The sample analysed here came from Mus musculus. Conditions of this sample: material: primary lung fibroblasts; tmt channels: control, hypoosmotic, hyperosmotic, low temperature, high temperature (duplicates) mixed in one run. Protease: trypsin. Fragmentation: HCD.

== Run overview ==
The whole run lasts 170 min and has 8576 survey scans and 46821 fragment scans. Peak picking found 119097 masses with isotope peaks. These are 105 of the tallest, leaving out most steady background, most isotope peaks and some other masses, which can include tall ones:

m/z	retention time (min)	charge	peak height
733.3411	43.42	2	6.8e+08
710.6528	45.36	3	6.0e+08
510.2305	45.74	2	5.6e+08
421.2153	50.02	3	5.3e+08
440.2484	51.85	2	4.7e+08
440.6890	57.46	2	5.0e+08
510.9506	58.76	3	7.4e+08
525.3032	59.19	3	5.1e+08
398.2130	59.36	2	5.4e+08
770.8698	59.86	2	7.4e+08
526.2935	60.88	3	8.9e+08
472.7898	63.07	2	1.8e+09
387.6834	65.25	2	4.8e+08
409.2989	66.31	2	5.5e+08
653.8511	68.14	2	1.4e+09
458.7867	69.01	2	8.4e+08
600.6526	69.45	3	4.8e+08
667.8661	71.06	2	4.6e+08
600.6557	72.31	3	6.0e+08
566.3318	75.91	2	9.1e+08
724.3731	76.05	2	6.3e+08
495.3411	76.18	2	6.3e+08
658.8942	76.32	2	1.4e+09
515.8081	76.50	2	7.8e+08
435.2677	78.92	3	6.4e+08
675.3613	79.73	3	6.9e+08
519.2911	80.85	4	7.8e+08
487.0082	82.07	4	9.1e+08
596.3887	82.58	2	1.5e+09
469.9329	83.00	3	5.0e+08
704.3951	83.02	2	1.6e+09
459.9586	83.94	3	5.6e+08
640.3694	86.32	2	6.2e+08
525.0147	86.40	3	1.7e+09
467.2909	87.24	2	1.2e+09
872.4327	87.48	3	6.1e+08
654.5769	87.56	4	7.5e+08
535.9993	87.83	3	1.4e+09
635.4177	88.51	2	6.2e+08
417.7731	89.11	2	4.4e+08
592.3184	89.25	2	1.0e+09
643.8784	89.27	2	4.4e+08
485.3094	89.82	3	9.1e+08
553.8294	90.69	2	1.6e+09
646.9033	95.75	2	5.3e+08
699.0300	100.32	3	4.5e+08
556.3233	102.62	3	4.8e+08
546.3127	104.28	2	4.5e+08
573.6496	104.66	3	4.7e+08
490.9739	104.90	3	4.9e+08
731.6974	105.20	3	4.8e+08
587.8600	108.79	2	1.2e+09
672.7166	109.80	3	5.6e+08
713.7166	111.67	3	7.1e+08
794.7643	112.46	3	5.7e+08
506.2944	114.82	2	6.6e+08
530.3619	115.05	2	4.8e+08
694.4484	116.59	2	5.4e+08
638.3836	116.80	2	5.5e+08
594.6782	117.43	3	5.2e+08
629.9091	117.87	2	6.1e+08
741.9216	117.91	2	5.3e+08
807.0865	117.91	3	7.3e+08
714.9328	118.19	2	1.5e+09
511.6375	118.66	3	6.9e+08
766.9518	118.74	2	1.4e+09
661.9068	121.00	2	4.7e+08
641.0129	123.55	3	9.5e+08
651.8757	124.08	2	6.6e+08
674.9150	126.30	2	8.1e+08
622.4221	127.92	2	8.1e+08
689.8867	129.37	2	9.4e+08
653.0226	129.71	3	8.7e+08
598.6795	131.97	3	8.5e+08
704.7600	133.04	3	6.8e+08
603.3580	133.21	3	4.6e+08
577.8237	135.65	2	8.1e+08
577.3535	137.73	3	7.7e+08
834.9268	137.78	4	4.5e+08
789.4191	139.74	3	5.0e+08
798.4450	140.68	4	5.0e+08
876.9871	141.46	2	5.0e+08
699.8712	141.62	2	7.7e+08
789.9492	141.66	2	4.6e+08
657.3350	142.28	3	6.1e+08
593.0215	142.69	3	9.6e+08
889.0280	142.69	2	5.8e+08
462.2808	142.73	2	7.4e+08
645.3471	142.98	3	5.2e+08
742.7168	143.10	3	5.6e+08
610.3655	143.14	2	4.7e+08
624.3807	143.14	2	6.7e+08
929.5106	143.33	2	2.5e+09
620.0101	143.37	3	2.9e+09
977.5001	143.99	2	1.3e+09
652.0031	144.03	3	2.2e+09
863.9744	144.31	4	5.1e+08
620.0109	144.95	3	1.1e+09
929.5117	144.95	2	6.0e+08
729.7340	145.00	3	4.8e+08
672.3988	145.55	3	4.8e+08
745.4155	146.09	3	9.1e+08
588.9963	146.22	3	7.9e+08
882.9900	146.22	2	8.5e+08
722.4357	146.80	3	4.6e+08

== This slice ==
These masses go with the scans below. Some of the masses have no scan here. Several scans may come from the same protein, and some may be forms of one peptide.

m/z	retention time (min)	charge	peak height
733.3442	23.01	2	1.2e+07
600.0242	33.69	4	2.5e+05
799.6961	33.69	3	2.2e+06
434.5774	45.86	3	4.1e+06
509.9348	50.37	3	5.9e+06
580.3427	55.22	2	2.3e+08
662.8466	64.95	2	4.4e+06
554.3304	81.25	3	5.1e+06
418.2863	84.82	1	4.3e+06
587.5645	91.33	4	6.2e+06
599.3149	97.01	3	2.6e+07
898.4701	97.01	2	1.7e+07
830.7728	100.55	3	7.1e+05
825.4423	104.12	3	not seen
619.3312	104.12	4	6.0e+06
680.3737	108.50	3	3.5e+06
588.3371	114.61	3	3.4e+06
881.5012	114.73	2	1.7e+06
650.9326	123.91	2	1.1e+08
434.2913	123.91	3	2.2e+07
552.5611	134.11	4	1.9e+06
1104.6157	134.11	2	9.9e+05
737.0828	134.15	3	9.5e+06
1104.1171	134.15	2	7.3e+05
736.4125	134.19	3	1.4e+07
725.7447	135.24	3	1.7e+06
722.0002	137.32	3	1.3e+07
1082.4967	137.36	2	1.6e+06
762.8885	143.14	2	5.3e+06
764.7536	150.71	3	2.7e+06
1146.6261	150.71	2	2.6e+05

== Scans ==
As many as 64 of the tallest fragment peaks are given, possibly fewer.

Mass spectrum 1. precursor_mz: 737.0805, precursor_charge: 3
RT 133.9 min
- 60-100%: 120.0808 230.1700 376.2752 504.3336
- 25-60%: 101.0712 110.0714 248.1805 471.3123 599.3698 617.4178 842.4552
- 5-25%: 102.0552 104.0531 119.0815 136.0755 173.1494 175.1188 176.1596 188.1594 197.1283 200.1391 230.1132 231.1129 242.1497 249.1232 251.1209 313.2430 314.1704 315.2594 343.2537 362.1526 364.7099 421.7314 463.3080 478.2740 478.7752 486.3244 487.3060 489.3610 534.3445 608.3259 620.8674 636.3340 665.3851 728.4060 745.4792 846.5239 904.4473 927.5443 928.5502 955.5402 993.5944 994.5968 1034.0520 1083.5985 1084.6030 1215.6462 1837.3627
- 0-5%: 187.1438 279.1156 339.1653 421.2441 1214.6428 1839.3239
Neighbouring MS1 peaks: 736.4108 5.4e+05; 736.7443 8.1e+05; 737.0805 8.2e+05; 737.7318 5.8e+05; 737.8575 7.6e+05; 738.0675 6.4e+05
Peak assignments: 376.28 = y(1) +K[+229.1629], 504.33 = y(2) +Q, 617.42 = y(3) +L, 745.48 = y(4) +Q, 846.52 = y(5) +T, 993.59 = y(6) +F, 343.25 = b(1) +[+229.1629]-L, 471.31 = b(2) +Q, 599.37 = b(3) +Q, 728.41 = b(4) +E, 842.46 = b(5) +N, 955.54 = b(6) +L, 1083.60 = b(7) +Q, 1214.64 = b(8) +M, 486.32 = y(2)-H2O, 487.31 = y(2)-NH3, 315.26 = a(1), 927.54 = a(6), 230.11 = int. TQ, 231.11 = int. FT-H2O, 242.15 = int. LQ, 249.12 = int. FT, 251.12 = int. MF-CO, 279.12 = int. MF, 101.07 = imm. Q, 102.06 = imm. E, 104.05 = imm. M, 120.08 = imm. F, 230.17 = whole tag, 928.55 = a(6) M+1, 994.60 = y(6) M+1, 1084.60 = b(7) M+1, 1215.65 = b(8) M+1
Assignment: [+229.1629]-LQQENLQMFTQLQK[+229.1629] with an M+2 precursor
Probability: 0.99
Next best: none close
Protein: Serine/threonine-protein kinase Nek9 (Nek9, Q8K1R7)

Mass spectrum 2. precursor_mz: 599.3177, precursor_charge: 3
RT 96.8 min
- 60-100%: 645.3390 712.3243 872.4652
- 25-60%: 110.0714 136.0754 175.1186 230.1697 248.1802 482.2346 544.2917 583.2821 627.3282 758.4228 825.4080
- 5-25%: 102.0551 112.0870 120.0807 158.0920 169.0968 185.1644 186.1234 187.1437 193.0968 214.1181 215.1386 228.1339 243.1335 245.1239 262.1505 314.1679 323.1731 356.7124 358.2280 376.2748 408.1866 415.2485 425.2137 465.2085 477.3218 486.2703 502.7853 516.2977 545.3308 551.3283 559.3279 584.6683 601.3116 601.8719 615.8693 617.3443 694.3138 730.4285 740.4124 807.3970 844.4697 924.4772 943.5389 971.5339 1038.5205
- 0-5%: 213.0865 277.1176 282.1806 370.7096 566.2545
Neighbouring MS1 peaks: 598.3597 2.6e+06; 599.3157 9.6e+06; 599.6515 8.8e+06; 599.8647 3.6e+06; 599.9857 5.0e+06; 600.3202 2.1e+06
Peak assignments: 175.12 = y(1) +R, 262.15 = y(2) +S, 425.21 = y(3) +Y, 482.23 = y(4) +G, 583.28 = y(5) +T, 712.32 = y(6) +E, 825.41 = y(7) +L, 924.48 = y(8) +V, 1038.52 = y(9) +N, 358.23 = b(1) +[+229.1629]-Q, 415.25 = b(2) +G, 544.29 = b(3) +E, 645.34 = b(4) +T, 758.42 = b(5) +L, 872.47 = b(6) +N, 971.53 = b(7) +V, 158.09 = y(1)-NH3, 245.12 = y(2)-NH3, 408.19 = y(3)-NH3, 465.21 = y(4)-NH3, 566.25 = y(5)-NH3, 694.31 = y(6)-H2O, 807.40 = y(7)-H2O, 627.33 = b(4)-H2O, 740.41 = b(5)-H2O, 516.30 = a(3), 617.34 = a(4), 730.43 = a(5), 844.47 = a(6), 943.54 = a(7), 186.12 = int. NV-CO, 187.14 = int. TL-CO, 214.12 = int. NV, 215.14 = int. TL, 228.13 = int. LN, 243.13 = int. LE, 102.06 = imm. E, 112.09 = imm. R-NH3, 136.08 = imm. Y, 230.17 = whole tag
Assignment: [+229.1629]-QGETLNVLETGYSR
Probability: 0.99
Next best: none close
Protein: Extracellular matrix protein 1 (Ecm1, Q61508)

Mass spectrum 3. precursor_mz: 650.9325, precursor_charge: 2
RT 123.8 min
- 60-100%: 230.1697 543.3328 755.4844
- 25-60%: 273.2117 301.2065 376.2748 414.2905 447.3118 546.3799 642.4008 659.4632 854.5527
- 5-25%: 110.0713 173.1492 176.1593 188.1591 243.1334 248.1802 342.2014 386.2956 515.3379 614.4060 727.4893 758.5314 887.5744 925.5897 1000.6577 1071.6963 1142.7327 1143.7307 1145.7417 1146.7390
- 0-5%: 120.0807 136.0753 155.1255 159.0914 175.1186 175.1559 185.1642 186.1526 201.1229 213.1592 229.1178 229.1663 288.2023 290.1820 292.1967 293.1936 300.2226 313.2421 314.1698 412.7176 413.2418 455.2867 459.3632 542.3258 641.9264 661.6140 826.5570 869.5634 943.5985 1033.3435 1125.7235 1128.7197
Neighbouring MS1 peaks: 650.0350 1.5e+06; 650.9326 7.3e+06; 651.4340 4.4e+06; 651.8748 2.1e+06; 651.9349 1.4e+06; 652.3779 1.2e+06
Peak assignments: 376.27 = y(1) +K[+229.1629], 447.31 = y(2) +A, 546.38 = y(3) +V, 659.46 = y(4) +L, 758.53 = y(5) +V, 887.57 = y(6) +E, 1000.66 = y(7) +L, 301.21 = b(1) +[+229.1629]-A, 414.29 = b(2) +L, 543.33 = b(3) +E, 642.40 = b(4) +V, 755.48 = b(5) +L, 854.55 = b(6) +V, 925.59 = b(7) +A, 869.56 = y(6)-H2O, 273.21 = a(1), 386.30 = a(2), 515.34 = a(3), 614.41 = a(4), 727.49 = a(5), 826.56 = a(6), 641.93 = parent-H2O 2+, 185.16 = int. VL-CO, 201.12 = int. EV-CO, 213.16 = int. VL, 229.12 = int. EV, 243.13 = int. LE, 342.20 = int. LEV, 455.29 = int. LEVL, 230.17 = whole tag
Assignment: [+229.1629]-ALEVLVAK[+229.1629]
Probability: 0.99
Next best: none close
Protein: Aldo-keto reductase family 1 member A1 (Akr1a1, Q9JII6)

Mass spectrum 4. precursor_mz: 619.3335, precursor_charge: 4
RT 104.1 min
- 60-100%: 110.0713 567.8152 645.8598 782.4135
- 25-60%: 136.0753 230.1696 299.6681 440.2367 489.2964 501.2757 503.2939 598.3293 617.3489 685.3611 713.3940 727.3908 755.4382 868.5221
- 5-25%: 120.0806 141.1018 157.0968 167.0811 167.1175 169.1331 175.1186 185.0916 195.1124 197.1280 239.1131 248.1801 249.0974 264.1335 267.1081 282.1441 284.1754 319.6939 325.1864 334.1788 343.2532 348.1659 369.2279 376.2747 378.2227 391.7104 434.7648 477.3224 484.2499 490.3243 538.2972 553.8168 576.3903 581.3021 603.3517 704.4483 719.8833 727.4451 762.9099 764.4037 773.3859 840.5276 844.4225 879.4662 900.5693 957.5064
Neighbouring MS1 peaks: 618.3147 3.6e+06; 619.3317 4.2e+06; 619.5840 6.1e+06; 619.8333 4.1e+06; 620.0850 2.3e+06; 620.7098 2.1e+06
Peak assignments: 175.12 = y(1) +R, 501.28 = y(4) +PQT, 598.33 = y(5) +P, 299.67 = y(5) 2+, 685.36 = y(6) +S, 782.41 = y(7) +P, 391.71 = y(7) 2+, 879.47 = y(8) +P, 440.24 = y(8) 2+, 343.25 = b(1) +[+229.1629]-L, 490.32 = b(2) +F, 755.44 = b(4) +QH, 378.22 = b(4) 2+, 868.52 = b(5) +L, 434.76 = b(5) 2+, 503.29 = b(6) 2+ +H, 567.82 = b(7) 2+ +E, 617.35 = b(8) 2+ +V, 645.86 = b(9) 2+ +G, 727.39 = b(10) 2+ +Y, 762.91 = b(11) 2+ +A, 484.25 = y(4)-NH3, 581.30 = y(5)-NH3, 334.18 = y(6)-H2O 2+, 764.40 = y(7)-H2O, 727.45 = a(4), 840.53 = a(5), 157.10 = int. VG, 167.08 = int. PS-H2O, 167.12 = int. PP-CO, 185.09 = int. PS, 195.11 = int. PP, 239.11 = int. HE-CO, 249.10 = int. HE-H2O, 264.13 = int. PPS-H2O, 267.11 = int. HE, 282.14 = int. PPS, 110.07 = imm. H, 120.08 = imm. F, 136.08 = imm. Y, 230.17 = whole tag
Assignment: [+229.1629]-LFQHLHEVGYAAPPSPPQTR
Probability: 0.99
Next best: none close
Protein: Extracellular matrix protein 1 (Ecm1, Q61508)

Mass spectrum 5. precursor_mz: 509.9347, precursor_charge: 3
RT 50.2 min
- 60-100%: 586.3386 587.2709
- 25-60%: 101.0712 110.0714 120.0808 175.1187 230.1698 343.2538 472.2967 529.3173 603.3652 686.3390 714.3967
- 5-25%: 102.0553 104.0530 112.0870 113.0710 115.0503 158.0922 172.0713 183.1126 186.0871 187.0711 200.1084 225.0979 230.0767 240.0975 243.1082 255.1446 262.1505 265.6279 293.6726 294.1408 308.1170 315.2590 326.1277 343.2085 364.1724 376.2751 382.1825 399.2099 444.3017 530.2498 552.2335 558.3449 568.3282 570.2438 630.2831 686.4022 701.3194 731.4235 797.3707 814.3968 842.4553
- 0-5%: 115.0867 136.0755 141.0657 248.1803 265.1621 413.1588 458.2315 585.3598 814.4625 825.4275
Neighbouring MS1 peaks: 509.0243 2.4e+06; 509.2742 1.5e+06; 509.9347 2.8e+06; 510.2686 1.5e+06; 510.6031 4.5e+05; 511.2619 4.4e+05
Peak assignments: 175.12 = y(1) +R, 262.15 = y(2) +S, 399.21 = y(3) +H, 200.11 = y(3) 2+, 530.25 = y(4) +M, 265.63 = y(4) 2+, 587.27 = y(5) +G, 294.14 = y(5) 2+, 686.34 = y(6) +V, 814.40 = y(7) +Q, 343.25 = b(1) +[+229.1629]-L, 472.30 = b(2) +E, 529.32 = b(3) +G, 586.34 = b(4) +G, 714.40 = b(5) +Q, 842.46 = b(6) +Q, 158.09 = y(1)-NH3, 382.18 = y(3)-NH3, 570.24 = y(5)-NH3, 797.37 = y(7)-NH3, 568.33 = b(4)-H2O, 825.43 = b(6)-NH3, 315.26 = a(1), 444.30 = a(2), 558.34 = a(4), 686.40 = a(5), 814.46 = a(6), 115.05 = int. GG, 186.09 = int. GQ, 187.07 = int. EG, 225.10 = int. HS, 243.11 = int. GGQ, 326.13 = int. GMH, 413.16 = int. GMHS, 101.07 = imm. Q, 102.06 = imm. E, 104.05 = imm. M, 110.07 = imm. H, 112.09 = imm. R-NH3, 230.17 = whole tag
Assignment: [+229.1629]-LEGGQQVGMHSR
Probability: 0.99
Next best: none close
Protein: Serine/threonine-protein kinase Nek9 (Nek9, Q8K1R7)

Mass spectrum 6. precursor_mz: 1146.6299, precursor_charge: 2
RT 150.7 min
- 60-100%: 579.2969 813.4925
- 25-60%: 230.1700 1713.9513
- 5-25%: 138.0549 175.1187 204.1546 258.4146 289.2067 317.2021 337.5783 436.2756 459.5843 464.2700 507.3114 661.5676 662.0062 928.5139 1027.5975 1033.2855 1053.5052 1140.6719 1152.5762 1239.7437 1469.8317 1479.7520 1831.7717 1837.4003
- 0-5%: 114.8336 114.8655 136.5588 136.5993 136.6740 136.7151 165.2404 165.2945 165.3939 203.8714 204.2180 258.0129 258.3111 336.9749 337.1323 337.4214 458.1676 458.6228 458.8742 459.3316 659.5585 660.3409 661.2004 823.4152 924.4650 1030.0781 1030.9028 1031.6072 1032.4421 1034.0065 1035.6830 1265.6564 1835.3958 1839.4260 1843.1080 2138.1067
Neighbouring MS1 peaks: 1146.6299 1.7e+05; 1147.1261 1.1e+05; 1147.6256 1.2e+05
Peak assignments: 175.12 = y(1) +R, 813.49 = y(8), 928.51 = y(9) +D, 1027.60 = y(10) +V, 1140.67 = y(11) +I, 1239.74 = y(12) +V, 1469.83 = y(14) +TE, 1713.95 = y(16) +PF, 317.20 = b(1) +[+229.1629]-S, 464.27 = b(2) +F, 579.30 = b(3) +D, 823.42 = b(5) +PF, 924.47 = b(6) +T, 1053.51 = b(7) +E, 1152.58 = b(8) +V, 1265.66 = b(9) +I, 1479.75 = b(11) +VD, 289.21 = a(1), 436.28 = a(2), 230.17 = whole tag
Assignment: [+229.1629]-SFDPFTEVIVDGIVANALR
Probability: 0.99
Next best: none close
Protein: 1-phosphatidylinositol 4,5-bisphosphate phosphodiesterase beta-3 (Plcb3, P51432)

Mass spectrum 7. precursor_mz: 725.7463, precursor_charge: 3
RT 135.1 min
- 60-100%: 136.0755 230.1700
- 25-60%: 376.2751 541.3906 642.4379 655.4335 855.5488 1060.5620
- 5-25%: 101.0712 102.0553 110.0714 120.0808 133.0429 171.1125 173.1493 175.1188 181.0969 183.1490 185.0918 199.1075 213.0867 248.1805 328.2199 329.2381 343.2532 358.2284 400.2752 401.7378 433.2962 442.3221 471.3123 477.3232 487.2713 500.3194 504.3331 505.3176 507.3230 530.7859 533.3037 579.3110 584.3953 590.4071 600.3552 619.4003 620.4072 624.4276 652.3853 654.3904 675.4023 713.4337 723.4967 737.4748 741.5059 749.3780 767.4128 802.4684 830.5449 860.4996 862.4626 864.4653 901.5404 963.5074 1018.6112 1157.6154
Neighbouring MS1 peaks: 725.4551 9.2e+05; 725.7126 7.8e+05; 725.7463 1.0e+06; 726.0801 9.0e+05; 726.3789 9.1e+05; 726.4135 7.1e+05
Peak assignments: 175.12 = y(1) +R, 533.30 = y(5), 749.38 = y(7) +TD, 862.46 = y(8) +I, 963.51 = y(9) +T, 1060.56 = y(10) +P, 530.79 = y(10) 2+, 1157.62 = y(11) +P, 579.31 = y(11) 2+, 329.24 = b(1) +[+229.1629]-V, 442.32 = b(2) +L, 541.39 = b(3) +V, 642.44 = b(4) +T, 741.51 = b(5) +V, 855.55 = b(6) +N, 1018.61 = b(7) +Y, 624.43 = b(4)-H2O, 723.50 = b(5)-H2O, 171.11 = int. PT-CO, 181.10 = int. PT-H2O, 199.11 = int. PT, 136.08 = imm. Y, 230.17 = whole tag
Assignment: [+229.1629]-VLVTVNYPPTITDVTSAR
Probability: 0.99
Next best: none close
Protein: IgLON family member 5 (Iglon5, Q8HW98)

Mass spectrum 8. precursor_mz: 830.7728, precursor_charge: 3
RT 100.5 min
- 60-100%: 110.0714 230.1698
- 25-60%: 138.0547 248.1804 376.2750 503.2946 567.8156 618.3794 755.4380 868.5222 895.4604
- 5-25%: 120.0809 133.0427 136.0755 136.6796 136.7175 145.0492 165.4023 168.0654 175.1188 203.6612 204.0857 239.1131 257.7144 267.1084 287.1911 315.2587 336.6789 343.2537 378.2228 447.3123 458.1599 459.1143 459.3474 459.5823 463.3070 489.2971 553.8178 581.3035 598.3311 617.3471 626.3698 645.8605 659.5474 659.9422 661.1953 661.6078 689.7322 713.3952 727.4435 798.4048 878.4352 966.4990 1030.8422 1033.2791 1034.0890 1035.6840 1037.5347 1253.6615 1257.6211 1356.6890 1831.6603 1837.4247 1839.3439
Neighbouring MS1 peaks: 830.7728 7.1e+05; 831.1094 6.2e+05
Against scan 4, the neutral mass is about 15.99 Da heavier. Shared peaks include that scan's b(4) 2+, b(5), b(6) 2+, b(7) 2+, b(8) 2+, b(9) 2+, y(1) and y(5). Shifted by that mass: scan 4's y(7) to 798.40, y(8) to 895.46.
Peak assignments: 175.12 = y(1) +R, 598.33 = y(5), 798.40 = y(7) +P[+15.9949]S, 895.46 = y(8) +P, 966.50 = y(9) +A, 1037.53 = y(10) +A, 1257.62 = y(12) +GY, 1356.69 = y(13) +V, 343.25 = b(1) +[+229.1629]-L, 618.38 = b(3) +FQ, 755.44 = b(4) +H, 378.22 = b(4) 2+, 868.52 = b(5) +L, 503.29 = b(6) 2+ +H, 567.82 = b(7) 2+ +E, 617.35 = b(8) 2+ +V, 645.86 = b(9) 2+ +G, 581.30 = y(5)-NH3, 878.44 = y(8)-NH3, 315.26 = a(1), 727.44 = a(4), 239.11 = int. HE-CO, 267.11 = int. HE, 110.07 = imm. H, 120.08 = imm. F, 136.08 = imm. Y, 230.17 = whole tag
Assignment: [+229.1629]-LFQHLHEVGYAAPP[+15.9949]SPPQTR
Probability: 0.70
Next best: none close
Protein: Extracellular matrix protein 1 (Ecm1, Q61508), if the peptide is right

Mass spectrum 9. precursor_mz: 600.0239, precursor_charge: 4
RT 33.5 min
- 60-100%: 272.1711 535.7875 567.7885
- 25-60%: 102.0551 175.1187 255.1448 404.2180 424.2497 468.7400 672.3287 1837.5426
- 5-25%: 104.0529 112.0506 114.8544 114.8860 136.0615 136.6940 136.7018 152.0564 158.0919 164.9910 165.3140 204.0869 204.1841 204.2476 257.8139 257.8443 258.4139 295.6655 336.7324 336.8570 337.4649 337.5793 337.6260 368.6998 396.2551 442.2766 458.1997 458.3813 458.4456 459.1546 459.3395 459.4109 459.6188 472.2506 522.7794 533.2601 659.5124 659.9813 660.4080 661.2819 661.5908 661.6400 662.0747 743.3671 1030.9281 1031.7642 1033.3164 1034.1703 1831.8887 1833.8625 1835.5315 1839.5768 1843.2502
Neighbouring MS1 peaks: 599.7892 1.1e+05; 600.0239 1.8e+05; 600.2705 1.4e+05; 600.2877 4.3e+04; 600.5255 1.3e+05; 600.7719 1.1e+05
Peak assignments: 175.12 = y(1) +R, 272.17 = y(2) +P, 472.25 = y(4) +AE, 672.33 = y(6) +AE, 743.37 = y(7) +A, 424.25 = b(2) +[+229.1629]-GH, 368.70 = b(6) 2+, 404.22 = b(7) 2+ +A, 468.74 = b(8) 2+ +E, 533.26 = b(9) 2+ +E, 158.09 = y(1)-NH3, 255.14 = y(2)-NH3, 295.67 = b(4)-H2O 2+, 396.26 = a(2), 102.06 = imm. E
Assignment: [+229.1629]-GHPSAGAEEEGGSDGSAAEAEPR
Probability: 0.90
Next best: none close
Protein: Eukaryotic translation initiation factor 3 subunit B (Eif3b, Q8JZQ9)

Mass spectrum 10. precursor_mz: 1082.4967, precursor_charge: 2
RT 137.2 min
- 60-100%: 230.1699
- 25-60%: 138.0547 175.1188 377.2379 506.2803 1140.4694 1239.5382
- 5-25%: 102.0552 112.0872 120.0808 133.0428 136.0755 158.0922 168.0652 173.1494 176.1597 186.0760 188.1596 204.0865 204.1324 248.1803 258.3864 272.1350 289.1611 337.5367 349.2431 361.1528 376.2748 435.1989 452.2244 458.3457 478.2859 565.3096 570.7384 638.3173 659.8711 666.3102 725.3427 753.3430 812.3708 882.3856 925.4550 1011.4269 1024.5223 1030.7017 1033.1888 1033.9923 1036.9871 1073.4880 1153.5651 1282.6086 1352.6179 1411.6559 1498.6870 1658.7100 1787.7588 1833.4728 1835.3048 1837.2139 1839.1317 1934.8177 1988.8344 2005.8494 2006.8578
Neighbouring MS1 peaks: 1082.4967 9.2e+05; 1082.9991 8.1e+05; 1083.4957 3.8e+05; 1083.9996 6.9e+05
Peak assignments: 175.12 = y(1) +R, 289.16 = y(2) +N, 452.22 = y(3) +Y, 565.31 = y(4) +L, 725.34 = y(5) +C[+57.0215], 812.37 = y(6) +S, 925.46 = y(7) +L, 1024.52 = y(8) +V, 1153.57 = y(9) +E, 1282.61 = y(10) +E, 1411.66 = y(11) +E, 1498.69 = y(12) +S, 1658.71 = y(13) +C[+57.0215], 1787.76 = y(14) +E, 377.24 = b(1) +[+229.1629]-F, 506.28 = b(2) +E, 666.31 = b(3) +C[+57.0215], 753.34 = b(4) +S, 882.39 = b(5) +E, 1011.43 = b(6) +E, 1140.47 = b(7) +E, 1239.54 = b(8) +V, 1352.62 = b(9) +L, 158.09 = y(1)-NH3, 272.14 = y(2)-NH3, 435.20 = y(3)-NH3, 349.24 = a(1), 478.29 = a(2), 638.32 = a(3), 1073.49 = parent-H2O 2+, 361.15 = int. LSC[+57.0215], 102.06 = imm. E, 112.09 = imm. R-NH3, 120.08 = imm. F, 133.04 = imm. C(cam), 136.08 = imm. Y, 230.17 = whole tag
Assignment: [+229.1629]-FEC[+57.0215]SEEEVLSC[+57.0215]LYNR
Probability: 0.99
Next best: none close
Protein: 5'-AMP-activated protein kinase catalytic subunit alpha-1 (Prkaa1, Q5EG47)

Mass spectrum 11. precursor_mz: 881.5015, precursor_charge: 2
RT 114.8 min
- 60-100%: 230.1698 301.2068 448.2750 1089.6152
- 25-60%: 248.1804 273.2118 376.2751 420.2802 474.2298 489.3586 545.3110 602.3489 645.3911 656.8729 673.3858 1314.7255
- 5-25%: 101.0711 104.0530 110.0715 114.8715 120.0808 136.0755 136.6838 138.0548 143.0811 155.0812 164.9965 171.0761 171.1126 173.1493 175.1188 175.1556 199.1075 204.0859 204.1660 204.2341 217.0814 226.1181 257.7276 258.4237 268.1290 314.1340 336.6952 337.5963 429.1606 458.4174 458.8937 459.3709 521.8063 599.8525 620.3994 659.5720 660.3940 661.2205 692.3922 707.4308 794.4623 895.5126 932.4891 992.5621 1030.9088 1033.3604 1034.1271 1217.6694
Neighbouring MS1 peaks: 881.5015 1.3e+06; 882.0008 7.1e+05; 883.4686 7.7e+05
Peak assignments: 376.28 = y(1) +K[+229.1629], 489.36 = y(2) +L, 620.40 = y(3) +M, 707.43 = y(4) +S, 794.46 = y(5) +S, 895.51 = y(6) +T, 992.56 = y(7) +P, 1089.62 = y(8) +P, 545.31 = y(8) 2+, 1217.67 = y(10) +GA, 1314.73 = y(11) +P, 301.21 = b(1) +[+229.1629]-A, 448.28 = b(2) +F, 602.35 = b(4) +PG, 673.39 = b(5) +A, 273.21 = a(1), 420.28 = a(2), 645.39 = a(5), 155.08 = int. PG, 171.11 = int. PT-CO, 199.11 = int. PT, 226.12 = int. PGA, 104.05 = imm. M, 120.08 = imm. F, 230.17 = whole tag
Assignment: [+229.1629]-AFPGAPPTSSMLK[+229.1629]
Probability: 0.99
Next best: none close
Protein: Transcription factor JunD (Jund, P15066)

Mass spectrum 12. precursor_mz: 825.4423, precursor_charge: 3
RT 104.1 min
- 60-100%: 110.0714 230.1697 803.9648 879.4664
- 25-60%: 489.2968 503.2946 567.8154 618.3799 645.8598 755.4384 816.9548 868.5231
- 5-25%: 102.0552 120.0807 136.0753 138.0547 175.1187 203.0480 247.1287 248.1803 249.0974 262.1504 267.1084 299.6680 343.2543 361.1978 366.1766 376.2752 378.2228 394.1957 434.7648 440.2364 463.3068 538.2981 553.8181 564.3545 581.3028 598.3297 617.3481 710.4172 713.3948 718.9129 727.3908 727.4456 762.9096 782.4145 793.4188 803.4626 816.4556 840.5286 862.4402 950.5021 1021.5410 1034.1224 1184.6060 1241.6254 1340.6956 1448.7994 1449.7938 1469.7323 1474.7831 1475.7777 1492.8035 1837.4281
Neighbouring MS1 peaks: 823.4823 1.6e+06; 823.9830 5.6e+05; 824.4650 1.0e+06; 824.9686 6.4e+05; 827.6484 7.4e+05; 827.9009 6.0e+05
Same neutral mass as scan 4, at another charge and at about the same time. The peaks in common include that scan's b(10) 2+, b(11) 2+, y(1), y(5), y(5) 2+, y(7), y(8) and y(8) 2+.
Peak assignments: 175.12 = y(1) +R, 598.33 = y(5), 299.67 = y(5) 2+, 782.41 = y(7) +PS, 879.47 = y(8) +P, 440.24 = y(8) 2+, 950.50 = y(9) +A, 1021.54 = y(10) +A, 1184.61 = y(11) +Y, 1241.63 = y(12) +G, 1340.70 = y(13) +V, 1469.73 = y(14) +E, 343.25 = b(1) +[+229.1629]-L, 618.38 = b(3) +FQ, 755.44 = b(4) +H, 378.22 = b(4) 2+, 868.52 = b(5) +L, 434.76 = b(5) 2+, 503.29 = b(6) 2+ +H, 567.82 = b(7) 2+ +E, 617.35 = b(8) 2+ +V, 645.86 = b(9) 2+ +G, 727.39 = b(10) 2+ +Y, 762.91 = b(11) 2+ +A, 581.30 = y(5)-NH3, 862.44 = y(8)-NH3, 727.45 = a(4), 840.53 = a(5), 249.10 = int. HE-H2O, 267.11 = int. HE, 366.18 = int. HEV, 102.06 = imm. E, 110.07 = imm. H, 120.08 = imm. F, 136.08 = imm. Y, 230.17 = whole tag
Assignment: [+229.1629]-LFQHLHEVGYAAPPSPPQTR
Probability: 0.99
Next best: none close
Protein: Extracellular matrix protein 1 (Ecm1, Q61508)

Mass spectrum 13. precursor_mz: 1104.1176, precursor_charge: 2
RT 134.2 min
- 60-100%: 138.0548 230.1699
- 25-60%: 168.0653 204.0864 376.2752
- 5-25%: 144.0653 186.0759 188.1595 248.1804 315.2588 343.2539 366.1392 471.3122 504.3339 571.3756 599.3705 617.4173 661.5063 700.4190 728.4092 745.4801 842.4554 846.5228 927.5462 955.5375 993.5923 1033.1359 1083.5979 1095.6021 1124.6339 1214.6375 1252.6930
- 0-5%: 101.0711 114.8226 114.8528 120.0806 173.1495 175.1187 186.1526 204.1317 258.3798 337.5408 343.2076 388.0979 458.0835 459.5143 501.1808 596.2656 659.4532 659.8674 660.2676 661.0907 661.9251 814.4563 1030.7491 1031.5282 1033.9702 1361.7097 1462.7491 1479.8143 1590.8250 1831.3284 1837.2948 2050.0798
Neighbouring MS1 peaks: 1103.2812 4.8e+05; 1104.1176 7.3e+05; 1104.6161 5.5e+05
Peak assignments: 376.28 = y(1) +K[+229.1629], 504.33 = y(2) +Q, 617.42 = y(3) +L, 745.48 = y(4) +Q, 846.52 = y(5) +T, 993.59 = y(6) +F, 1124.63 = y(7) +M, 1252.69 = y(8) +Q, 1479.81 = y(10) +NL, 343.25 = b(1) +[+229.1629]-L, 471.31 = b(2) +Q, 599.37 = b(3) +Q, 728.41 = b(4) +E, 842.46 = b(5) +N, 955.54 = b(6) +L, 1083.60 = b(7) +Q, 1214.64 = b(8) +M, 1361.71 = b(9) +F, 1462.75 = b(10) +T, 1590.83 = b(11) +Q, 315.26 = a(1), 571.38 = a(3), 700.42 = a(4), 814.46 = a(5), 927.55 = a(6), 1095.60 = parent-NH3 2+, 101.07 = imm. Q, 120.08 = imm. F, 230.17 = whole tag
Assignment: [+229.1629]-LQQENLQMFTQLQK[+229.1629]
Probability: 0.99
Next best: none close
Protein: Serine/threonine-protein kinase Nek9 (Nek9, Q8K1R7)

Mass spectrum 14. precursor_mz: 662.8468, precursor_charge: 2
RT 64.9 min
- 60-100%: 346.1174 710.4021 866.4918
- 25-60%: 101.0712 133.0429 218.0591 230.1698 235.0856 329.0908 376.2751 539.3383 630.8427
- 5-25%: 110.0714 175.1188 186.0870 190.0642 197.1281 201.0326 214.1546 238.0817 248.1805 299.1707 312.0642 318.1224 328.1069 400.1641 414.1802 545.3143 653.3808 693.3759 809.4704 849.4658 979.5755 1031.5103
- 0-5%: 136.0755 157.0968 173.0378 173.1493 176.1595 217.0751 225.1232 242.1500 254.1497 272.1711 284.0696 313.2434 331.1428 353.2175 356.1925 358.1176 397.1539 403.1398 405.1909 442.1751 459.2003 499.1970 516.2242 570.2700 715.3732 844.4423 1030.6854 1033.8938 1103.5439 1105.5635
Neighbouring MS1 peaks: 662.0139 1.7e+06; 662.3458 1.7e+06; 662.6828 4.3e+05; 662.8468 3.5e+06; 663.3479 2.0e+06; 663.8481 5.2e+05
Peak assignments: 376.28 = y(1) +K[+229.1629], 539.34 = y(2) +Y, 653.38 = y(3) +N, 710.40 = y(4) +G, 809.47 = y(5) +V, 866.49 = y(6) +G, 979.58 = y(7) +L, 218.06 = b(2) +C[+57.0215]G, 346.12 = b(3) +Q, 459.20 = b(4) +L, 516.22 = b(5) +G, 693.38 = y(4)-NH3, 849.47 = y(6)-NH3, 328.11 = b(3)-H2O, 329.09 = b(3)-NH3, 442.18 = b(4)-NH3, 499.20 = b(5)-NH3, 133.04 = a(1), 190.06 = a(2), 318.12 = a(3), 157.10 = int. GV, 186.09 = int. GQ, 214.15 = int. QL-CO, 242.15 = int. QL, 299.17 = int. GQL, 356.19 = int. GQLG, 101.07 = imm. Q, 136.08 = imm. Y, 230.17 = whole tag
Assignment: C[+57.0215]GQLGVGNYK[+229.1629]
Probability: 0.99
Next best: none close
Protein: Serine/threonine-protein kinase Nek9 (Nek9, Q8K1R7)

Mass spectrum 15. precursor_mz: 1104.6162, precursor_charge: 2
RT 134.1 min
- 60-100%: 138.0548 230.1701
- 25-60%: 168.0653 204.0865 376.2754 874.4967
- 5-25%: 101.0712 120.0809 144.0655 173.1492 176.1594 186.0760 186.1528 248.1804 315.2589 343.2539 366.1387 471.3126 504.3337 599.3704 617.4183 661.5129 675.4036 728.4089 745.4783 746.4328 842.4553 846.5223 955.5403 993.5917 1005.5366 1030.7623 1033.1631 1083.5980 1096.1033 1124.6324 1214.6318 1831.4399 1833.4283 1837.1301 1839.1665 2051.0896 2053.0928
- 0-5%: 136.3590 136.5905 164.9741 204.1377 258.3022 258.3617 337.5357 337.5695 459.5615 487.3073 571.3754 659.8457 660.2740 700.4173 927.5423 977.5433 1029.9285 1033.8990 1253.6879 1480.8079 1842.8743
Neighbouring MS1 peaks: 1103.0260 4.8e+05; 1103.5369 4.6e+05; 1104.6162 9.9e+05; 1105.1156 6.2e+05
Peak assignments: 376.28 = y(1) +K[+229.1629], 504.33 = y(2) +Q, 617.42 = y(3) +L, 745.48 = y(4) +Q, 846.52 = y(5) +T, 993.59 = y(6) +F, 1124.63 = y(7) +M, 343.25 = b(1) +[+229.1629]-L, 471.31 = b(2) +Q, 599.37 = b(3) +Q, 728.41 = b(4) +E, 842.46 = b(5) +N, 955.54 = b(6) +L, 1083.60 = b(7) +Q, 1214.63 = b(8) +M, 487.31 = y(2)-NH3, 315.26 = a(1), 571.38 = a(3), 700.42 = a(4), 927.54 = a(6), 101.07 = imm. Q, 120.08 = imm. F, 230.17 = whole tag
Assignment: [+229.1629]-LQQENLQMFTQLQK[+229.1629] with an M+1 precursor
Probability: 0.99
Next best: none close
Protein: Serine/threonine-protein kinase Nek9 (Nek9, Q8K1R7)

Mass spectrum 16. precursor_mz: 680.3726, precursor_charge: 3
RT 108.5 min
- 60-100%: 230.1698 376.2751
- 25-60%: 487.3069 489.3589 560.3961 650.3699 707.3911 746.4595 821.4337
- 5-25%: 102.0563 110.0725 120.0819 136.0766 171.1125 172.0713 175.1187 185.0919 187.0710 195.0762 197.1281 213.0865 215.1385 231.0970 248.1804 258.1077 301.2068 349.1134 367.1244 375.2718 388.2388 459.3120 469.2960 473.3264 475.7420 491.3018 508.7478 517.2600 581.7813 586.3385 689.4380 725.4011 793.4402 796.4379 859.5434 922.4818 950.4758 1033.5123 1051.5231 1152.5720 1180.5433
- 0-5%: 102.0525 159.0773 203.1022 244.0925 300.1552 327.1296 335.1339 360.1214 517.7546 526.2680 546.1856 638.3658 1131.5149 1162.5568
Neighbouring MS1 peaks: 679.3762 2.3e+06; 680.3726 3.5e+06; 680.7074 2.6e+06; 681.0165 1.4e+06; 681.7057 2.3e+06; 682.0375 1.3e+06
Peak assignments: 376.28 = y(1) +K[+229.1629], 489.36 = y(2) +L, 560.40 = y(3) +A, 689.44 = y(4) +E, 746.46 = y(5) +G, 859.54 = y(6) +I, 301.21 = b(1) +[+229.1629]-A, 388.24 = b(2) +S, 487.31 = b(3) +V, 650.37 = b(4) +Y, 707.39 = b(5) +G, 821.43 = b(6) +N, 950.48 = b(7) +E, 1051.52 = b(8) +T, 469.30 = b(3)-H2O, 1033.51 = b(8)-H2O, 1162.56 = b(9)-H2O, 459.31 = a(3), 793.44 = a(6), 922.48 = a(7), 159.08 = int. GE-CO, 171.11 = int. IG, 172.07 = int. GN, 187.07 = int. GE, 203.10 = int. ET-CO, 213.09 = int. ET-H2O, 231.10 = int. ET, 244.09 = int. NE, 258.11 = int. GEA, 300.16 = int. EIG, 335.13 = int. YGN, 102.06 = imm. E, 136.08 = imm. Y, 230.17 = whole tag
Assignment: [+229.1629]-ASVYGNETEIGEALK[+229.1629]
Probability: 0.99
Next best: none close
Protein: Aldo-keto reductase family 1 member A1 (Akr1a1, Q9JII6)

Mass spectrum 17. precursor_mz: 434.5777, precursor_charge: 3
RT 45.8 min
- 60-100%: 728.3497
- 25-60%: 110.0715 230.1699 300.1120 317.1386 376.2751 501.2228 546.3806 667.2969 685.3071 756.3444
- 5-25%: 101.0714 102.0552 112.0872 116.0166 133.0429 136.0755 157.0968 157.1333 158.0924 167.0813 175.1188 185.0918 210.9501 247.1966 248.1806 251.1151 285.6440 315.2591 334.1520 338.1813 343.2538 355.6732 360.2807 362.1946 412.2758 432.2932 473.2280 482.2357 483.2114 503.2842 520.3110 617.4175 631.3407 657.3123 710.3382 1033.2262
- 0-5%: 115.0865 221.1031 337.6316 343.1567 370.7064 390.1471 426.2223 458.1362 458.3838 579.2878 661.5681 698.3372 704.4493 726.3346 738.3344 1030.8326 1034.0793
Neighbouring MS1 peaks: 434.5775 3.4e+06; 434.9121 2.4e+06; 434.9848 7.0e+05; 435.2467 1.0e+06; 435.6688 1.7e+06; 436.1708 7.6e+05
Peak assignments: 376.28 = y(1) +K[+229.1629], 546.38 = y(3) +LG, 617.42 = y(4) +A, 704.45 = y(5) +S, 317.14 = b(2) +C[+57.0215]R, 501.22 = b(4) +PS, 251.12 = b(4) 2+, 685.31 = b(6) +PS, 343.16 = b(6) 2+, 756.34 = b(7) +A, 300.11 = b(2)-NH3, 483.21 = b(4)-H2O, 667.30 = b(6)-H2O, 334.15 = b(6)-H2O 2+, 738.33 = b(7)-H2O, 133.04 = a(1), 473.23 = a(4), 657.31 = a(6), 728.35 = a(7), 157.10 = int. PS-CO, 167.08 = int. PS-H2O, 185.09 = int. PS, 112.09 = imm. R-NH3, 230.17 = whole tag
Assignment: C[+57.0215]RPSPSALGK[+229.1629]
Probability: 0.99
Next best: none close
Protein: 1-phosphatidylinositol 4,5-bisphosphate phosphodiesterase beta-3 (Plcb3, P51432)

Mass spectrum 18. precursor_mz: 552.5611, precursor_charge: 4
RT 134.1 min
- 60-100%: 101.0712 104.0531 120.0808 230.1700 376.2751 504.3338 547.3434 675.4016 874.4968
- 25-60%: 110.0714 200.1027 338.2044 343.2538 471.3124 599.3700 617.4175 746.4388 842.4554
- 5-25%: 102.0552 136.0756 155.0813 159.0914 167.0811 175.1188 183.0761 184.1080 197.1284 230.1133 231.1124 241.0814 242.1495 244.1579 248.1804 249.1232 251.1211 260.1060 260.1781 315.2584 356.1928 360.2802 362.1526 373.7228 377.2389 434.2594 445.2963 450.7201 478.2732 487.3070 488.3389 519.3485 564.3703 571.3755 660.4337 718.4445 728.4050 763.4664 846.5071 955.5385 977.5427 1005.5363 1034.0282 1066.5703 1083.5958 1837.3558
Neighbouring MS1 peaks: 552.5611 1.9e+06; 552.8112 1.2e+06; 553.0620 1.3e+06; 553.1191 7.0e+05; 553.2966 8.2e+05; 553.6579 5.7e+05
The same neutral mass as scan 13, at another charge and at about the same time. Shared peaks include that scan's b(2), b(3), b(5), b(6), b(7), y(1), y(2) and y(3).
Peak assignments: 376.28 = y(1) +K[+229.1629], 504.33 = y(2) +Q, 617.42 = y(3) +L, 343.25 = b(1) +[+229.1629]-L, 471.31 = b(2) +Q, 599.37 = b(3) +Q, 842.46 = b(5) +EN, 955.54 = b(6) +L, 1083.60 = b(7) +Q, 487.31 = y(2)-NH3, 244.16 = y(2)-NH3 2+, 1066.57 = b(7)-NH3, 315.26 = a(1), 571.38 = a(3), 356.19 = int. NLQ, 101.07 = imm. Q, 102.06 = imm. E, 104.05 = imm. M, 120.08 = imm. F, 230.17 = whole tag
Assignment: [+229.1629]-LQQENLQMFTQLQK[+229.1629]
Probability: 0.99
Next best: none close
Protein: Serine/threonine-protein kinase Nek9 (Nek9, Q8K1R7)

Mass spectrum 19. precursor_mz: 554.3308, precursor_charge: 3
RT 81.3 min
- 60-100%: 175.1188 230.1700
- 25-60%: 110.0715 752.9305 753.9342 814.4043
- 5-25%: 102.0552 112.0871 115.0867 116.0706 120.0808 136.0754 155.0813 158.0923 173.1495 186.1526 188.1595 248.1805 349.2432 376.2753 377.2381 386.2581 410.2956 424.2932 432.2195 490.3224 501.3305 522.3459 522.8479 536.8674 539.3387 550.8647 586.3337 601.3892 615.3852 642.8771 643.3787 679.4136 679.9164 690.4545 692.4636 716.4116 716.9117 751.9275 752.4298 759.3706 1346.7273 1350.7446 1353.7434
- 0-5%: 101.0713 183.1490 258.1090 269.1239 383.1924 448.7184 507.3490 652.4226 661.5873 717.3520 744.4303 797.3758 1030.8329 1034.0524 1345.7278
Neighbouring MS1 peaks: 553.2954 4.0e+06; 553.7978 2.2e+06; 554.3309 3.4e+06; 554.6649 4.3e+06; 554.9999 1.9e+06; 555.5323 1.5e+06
Peak assignments: 175.12 = y(1) +R, 432.22 = y(3) +QE, 717.35 = y(6) +GVE, 814.40 = y(7) +P, 586.33 = y(8) 2+ +K[+229.1629], 642.88 = y(9) 2+ +I, 377.24 = b(1) +[+229.1629]-F, 490.32 = b(2) +I, 424.29 = b(3) 2+ +K[+229.1629], 501.33 = b(5) 2+ +PG, 550.86 = b(6) 2+ +V, 615.39 = b(7) 2+ +E, 679.41 = b(8) 2+ +Q, 158.09 = y(1)-NH3, 797.38 = y(7)-NH3, 349.24 = a(1), 383.19 = int. PGVE, 101.07 = imm. Q, 102.06 = imm. E, 112.09 = imm. R-NH3, 120.08 = imm. F, 230.17 = whole tag, 643.38 = y(9) 2+ M+1, 679.92 = b(8) 2+ M+1
Assignment: [+229.1629]-FIK[+229.1629]PGVEQER
Probability: 0.99
Next best: none close
Protein: Transcription elongation factor, mitochondrial (Tefm, Q5SSK3)

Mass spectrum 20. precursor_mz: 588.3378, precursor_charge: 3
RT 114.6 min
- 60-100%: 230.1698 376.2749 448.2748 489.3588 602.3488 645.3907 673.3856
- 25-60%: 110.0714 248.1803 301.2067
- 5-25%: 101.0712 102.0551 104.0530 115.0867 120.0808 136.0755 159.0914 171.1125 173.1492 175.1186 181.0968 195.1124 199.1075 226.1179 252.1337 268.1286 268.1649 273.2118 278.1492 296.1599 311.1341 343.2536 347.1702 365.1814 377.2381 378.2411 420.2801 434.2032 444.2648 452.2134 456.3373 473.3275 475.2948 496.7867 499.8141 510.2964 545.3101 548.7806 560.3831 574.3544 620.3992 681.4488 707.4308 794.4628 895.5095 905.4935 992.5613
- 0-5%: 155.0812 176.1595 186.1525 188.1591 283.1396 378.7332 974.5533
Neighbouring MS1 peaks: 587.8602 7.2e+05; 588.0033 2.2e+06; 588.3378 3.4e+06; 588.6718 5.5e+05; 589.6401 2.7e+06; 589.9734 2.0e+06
Peak assignments: 376.27 = y(1) +K[+229.1629], 489.36 = y(2) +L, 620.40 = y(3) +M, 707.43 = y(4) +S, 794.46 = y(5) +S, 895.51 = y(6) +T, 992.56 = y(7) +P, 496.79 = y(7) 2+, 545.31 = y(8) 2+ +P, 301.21 = b(1) +[+229.1629]-A, 448.27 = b(2) +F, 602.35 = b(4) +PG, 673.39 = b(5) +A, 974.55 = y(7)-H2O, 273.21 = a(1), 420.28 = a(2), 574.35 = a(4), 645.39 = a(5), 155.08 = int. PG, 171.11 = int. PT-CO, 181.10 = int. PT-H2O, 195.11 = int. PP, 199.11 = int. PT, 226.12 = int. PGA, 278.15 = int. PPT-H2O, 296.16 = int. PPT, 104.05 = imm. M, 120.08 = imm. F, 230.17 = whole tag
Assignment: [+229.1629]-AFPGAPPTSSMLK[+229.1629] with an M+1 precursor
Probability: 0.99
Next best: none close
Protein: Transcription factor JunD (Jund, P15066)

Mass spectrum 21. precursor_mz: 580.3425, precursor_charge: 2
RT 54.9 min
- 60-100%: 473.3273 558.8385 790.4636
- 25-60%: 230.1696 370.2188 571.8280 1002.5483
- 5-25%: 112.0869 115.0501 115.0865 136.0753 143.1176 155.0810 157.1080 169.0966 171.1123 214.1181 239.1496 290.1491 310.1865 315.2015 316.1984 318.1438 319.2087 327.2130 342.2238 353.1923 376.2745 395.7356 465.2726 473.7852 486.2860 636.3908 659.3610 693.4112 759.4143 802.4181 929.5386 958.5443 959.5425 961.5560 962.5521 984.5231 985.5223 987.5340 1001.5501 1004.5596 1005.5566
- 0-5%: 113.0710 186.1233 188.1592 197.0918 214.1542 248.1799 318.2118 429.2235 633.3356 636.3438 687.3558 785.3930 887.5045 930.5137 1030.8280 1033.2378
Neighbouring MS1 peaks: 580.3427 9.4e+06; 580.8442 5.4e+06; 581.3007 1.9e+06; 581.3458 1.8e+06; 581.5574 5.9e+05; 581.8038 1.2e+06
Peak assignments: nothing assigned
Assignment: no peptide assigned

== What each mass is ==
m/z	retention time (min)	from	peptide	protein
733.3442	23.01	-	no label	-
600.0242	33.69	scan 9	[+229.1629]-GHPSAGAEEEGGSDGSAAEAEPR	Eif3b
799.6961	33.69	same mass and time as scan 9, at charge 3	[+229.1629]-GHPSAGAEEEGGSDGSAAEAEPR	Eif3b
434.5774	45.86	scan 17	C[+57.0215]RPSPSALGK[+229.1629]	Plcb3
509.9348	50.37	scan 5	[+229.1629]-LEGGQQVGMHSR	Nek9
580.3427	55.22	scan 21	no label	-
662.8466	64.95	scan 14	C[+57.0215]GQLGVGNYK[+229.1629]	Nek9
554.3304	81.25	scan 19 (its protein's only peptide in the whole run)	[+229.1629]-FIK[+229.1629]PGVEQER	Tefm (rests on one peptide)
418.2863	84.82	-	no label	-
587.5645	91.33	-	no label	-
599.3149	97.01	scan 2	[+229.1629]-QGETLNVLETGYSR	Ecm1
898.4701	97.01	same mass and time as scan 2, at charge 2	[+229.1629]-QGETLNVLETGYSR	Ecm1
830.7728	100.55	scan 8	[+229.1629]-LFQHLHEVGYAAPP[+15.9949]SPPQTR (uncertain)	Ecm1, if the peptide is right
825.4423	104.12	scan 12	[+229.1629]-LFQHLHEVGYAAPPSPPQTR	Ecm1
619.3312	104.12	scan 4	[+229.1629]-LFQHLHEVGYAAPPSPPQTR	Ecm1
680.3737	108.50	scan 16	[+229.1629]-ASVYGNETEIGEALK[+229.1629]	Akr1a1
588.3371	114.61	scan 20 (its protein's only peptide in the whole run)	[+229.1629]-AFPGAPPTSSMLK[+229.1629] with an M+1 precursor	Jund (rests on one peptide)
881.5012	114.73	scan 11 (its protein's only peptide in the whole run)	[+229.1629]-AFPGAPPTSSMLK[+229.1629]	Jund (rests on one peptide)
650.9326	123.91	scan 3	[+229.1629]-ALEVLVAK[+229.1629]	Akr1a1
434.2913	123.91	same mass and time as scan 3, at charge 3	[+229.1629]-ALEVLVAK[+229.1629]	Akr1a1
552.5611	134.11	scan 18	[+229.1629]-LQQENLQMFTQLQK[+229.1629]	Nek9
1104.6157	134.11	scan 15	[+229.1629]-LQQENLQMFTQLQK[+229.1629] with an M+1 precursor	Nek9
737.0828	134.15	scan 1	[+229.1629]-LQQENLQMFTQLQK[+229.1629] with an M+2 precursor	Nek9
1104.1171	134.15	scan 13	[+229.1629]-LQQENLQMFTQLQK[+229.1629]	Nek9
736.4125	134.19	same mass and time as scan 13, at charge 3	[+229.1629]-LQQENLQMFTQLQK[+229.1629]	Nek9
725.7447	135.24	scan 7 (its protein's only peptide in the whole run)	[+229.1629]-VLVTVNYPPTITDVTSAR	Iglon5 (rests on one peptide)
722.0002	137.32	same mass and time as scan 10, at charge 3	[+229.1629]-FEC[+57.0215]SEEEVLSC[+57.0215]LYNR	Prkaa1
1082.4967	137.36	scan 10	[+229.1629]-FEC[+57.0215]SEEEVLSC[+57.0215]LYNR	Prkaa1
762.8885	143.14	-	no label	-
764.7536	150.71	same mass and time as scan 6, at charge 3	[+229.1629]-SFDPFTEVIVDGIVANALR	Plcb3
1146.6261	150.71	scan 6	[+229.1629]-SFDPFTEVIVDGIVANALR	Plcb3

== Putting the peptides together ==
- Scans 1, 5, 13, 14, 15 and 18: 3 peptides of Serine/threonine-protein kinase Nek9 (Nek9, Q8K1R7). These scans cover residues 626-635, 921-934 and 939-950 of its 984 residues.
- Scans 2, 4 and 12: 2 peptides of Extracellular matrix protein 1 (Ecm1, Q61508). These scans cover residues 38-57 and 225-238 of its 559 residues. Scan 8 may belong here too.
- Scans 3 and 16: 2 peptides of Aldo-keto reductase family 1 member A1 (Akr1a1, Q9JII6). These scans cover residues 47-61 and 146-153 of its 325 residues.
- Scans 6 and 17: 2 peptides of 1-phosphatidylinositol 4,5-bisphosphate phosphodiesterase beta-3 (Plcb3, P51432). These scans cover residues 712-730 and 1006-1015 of its 1234 residues.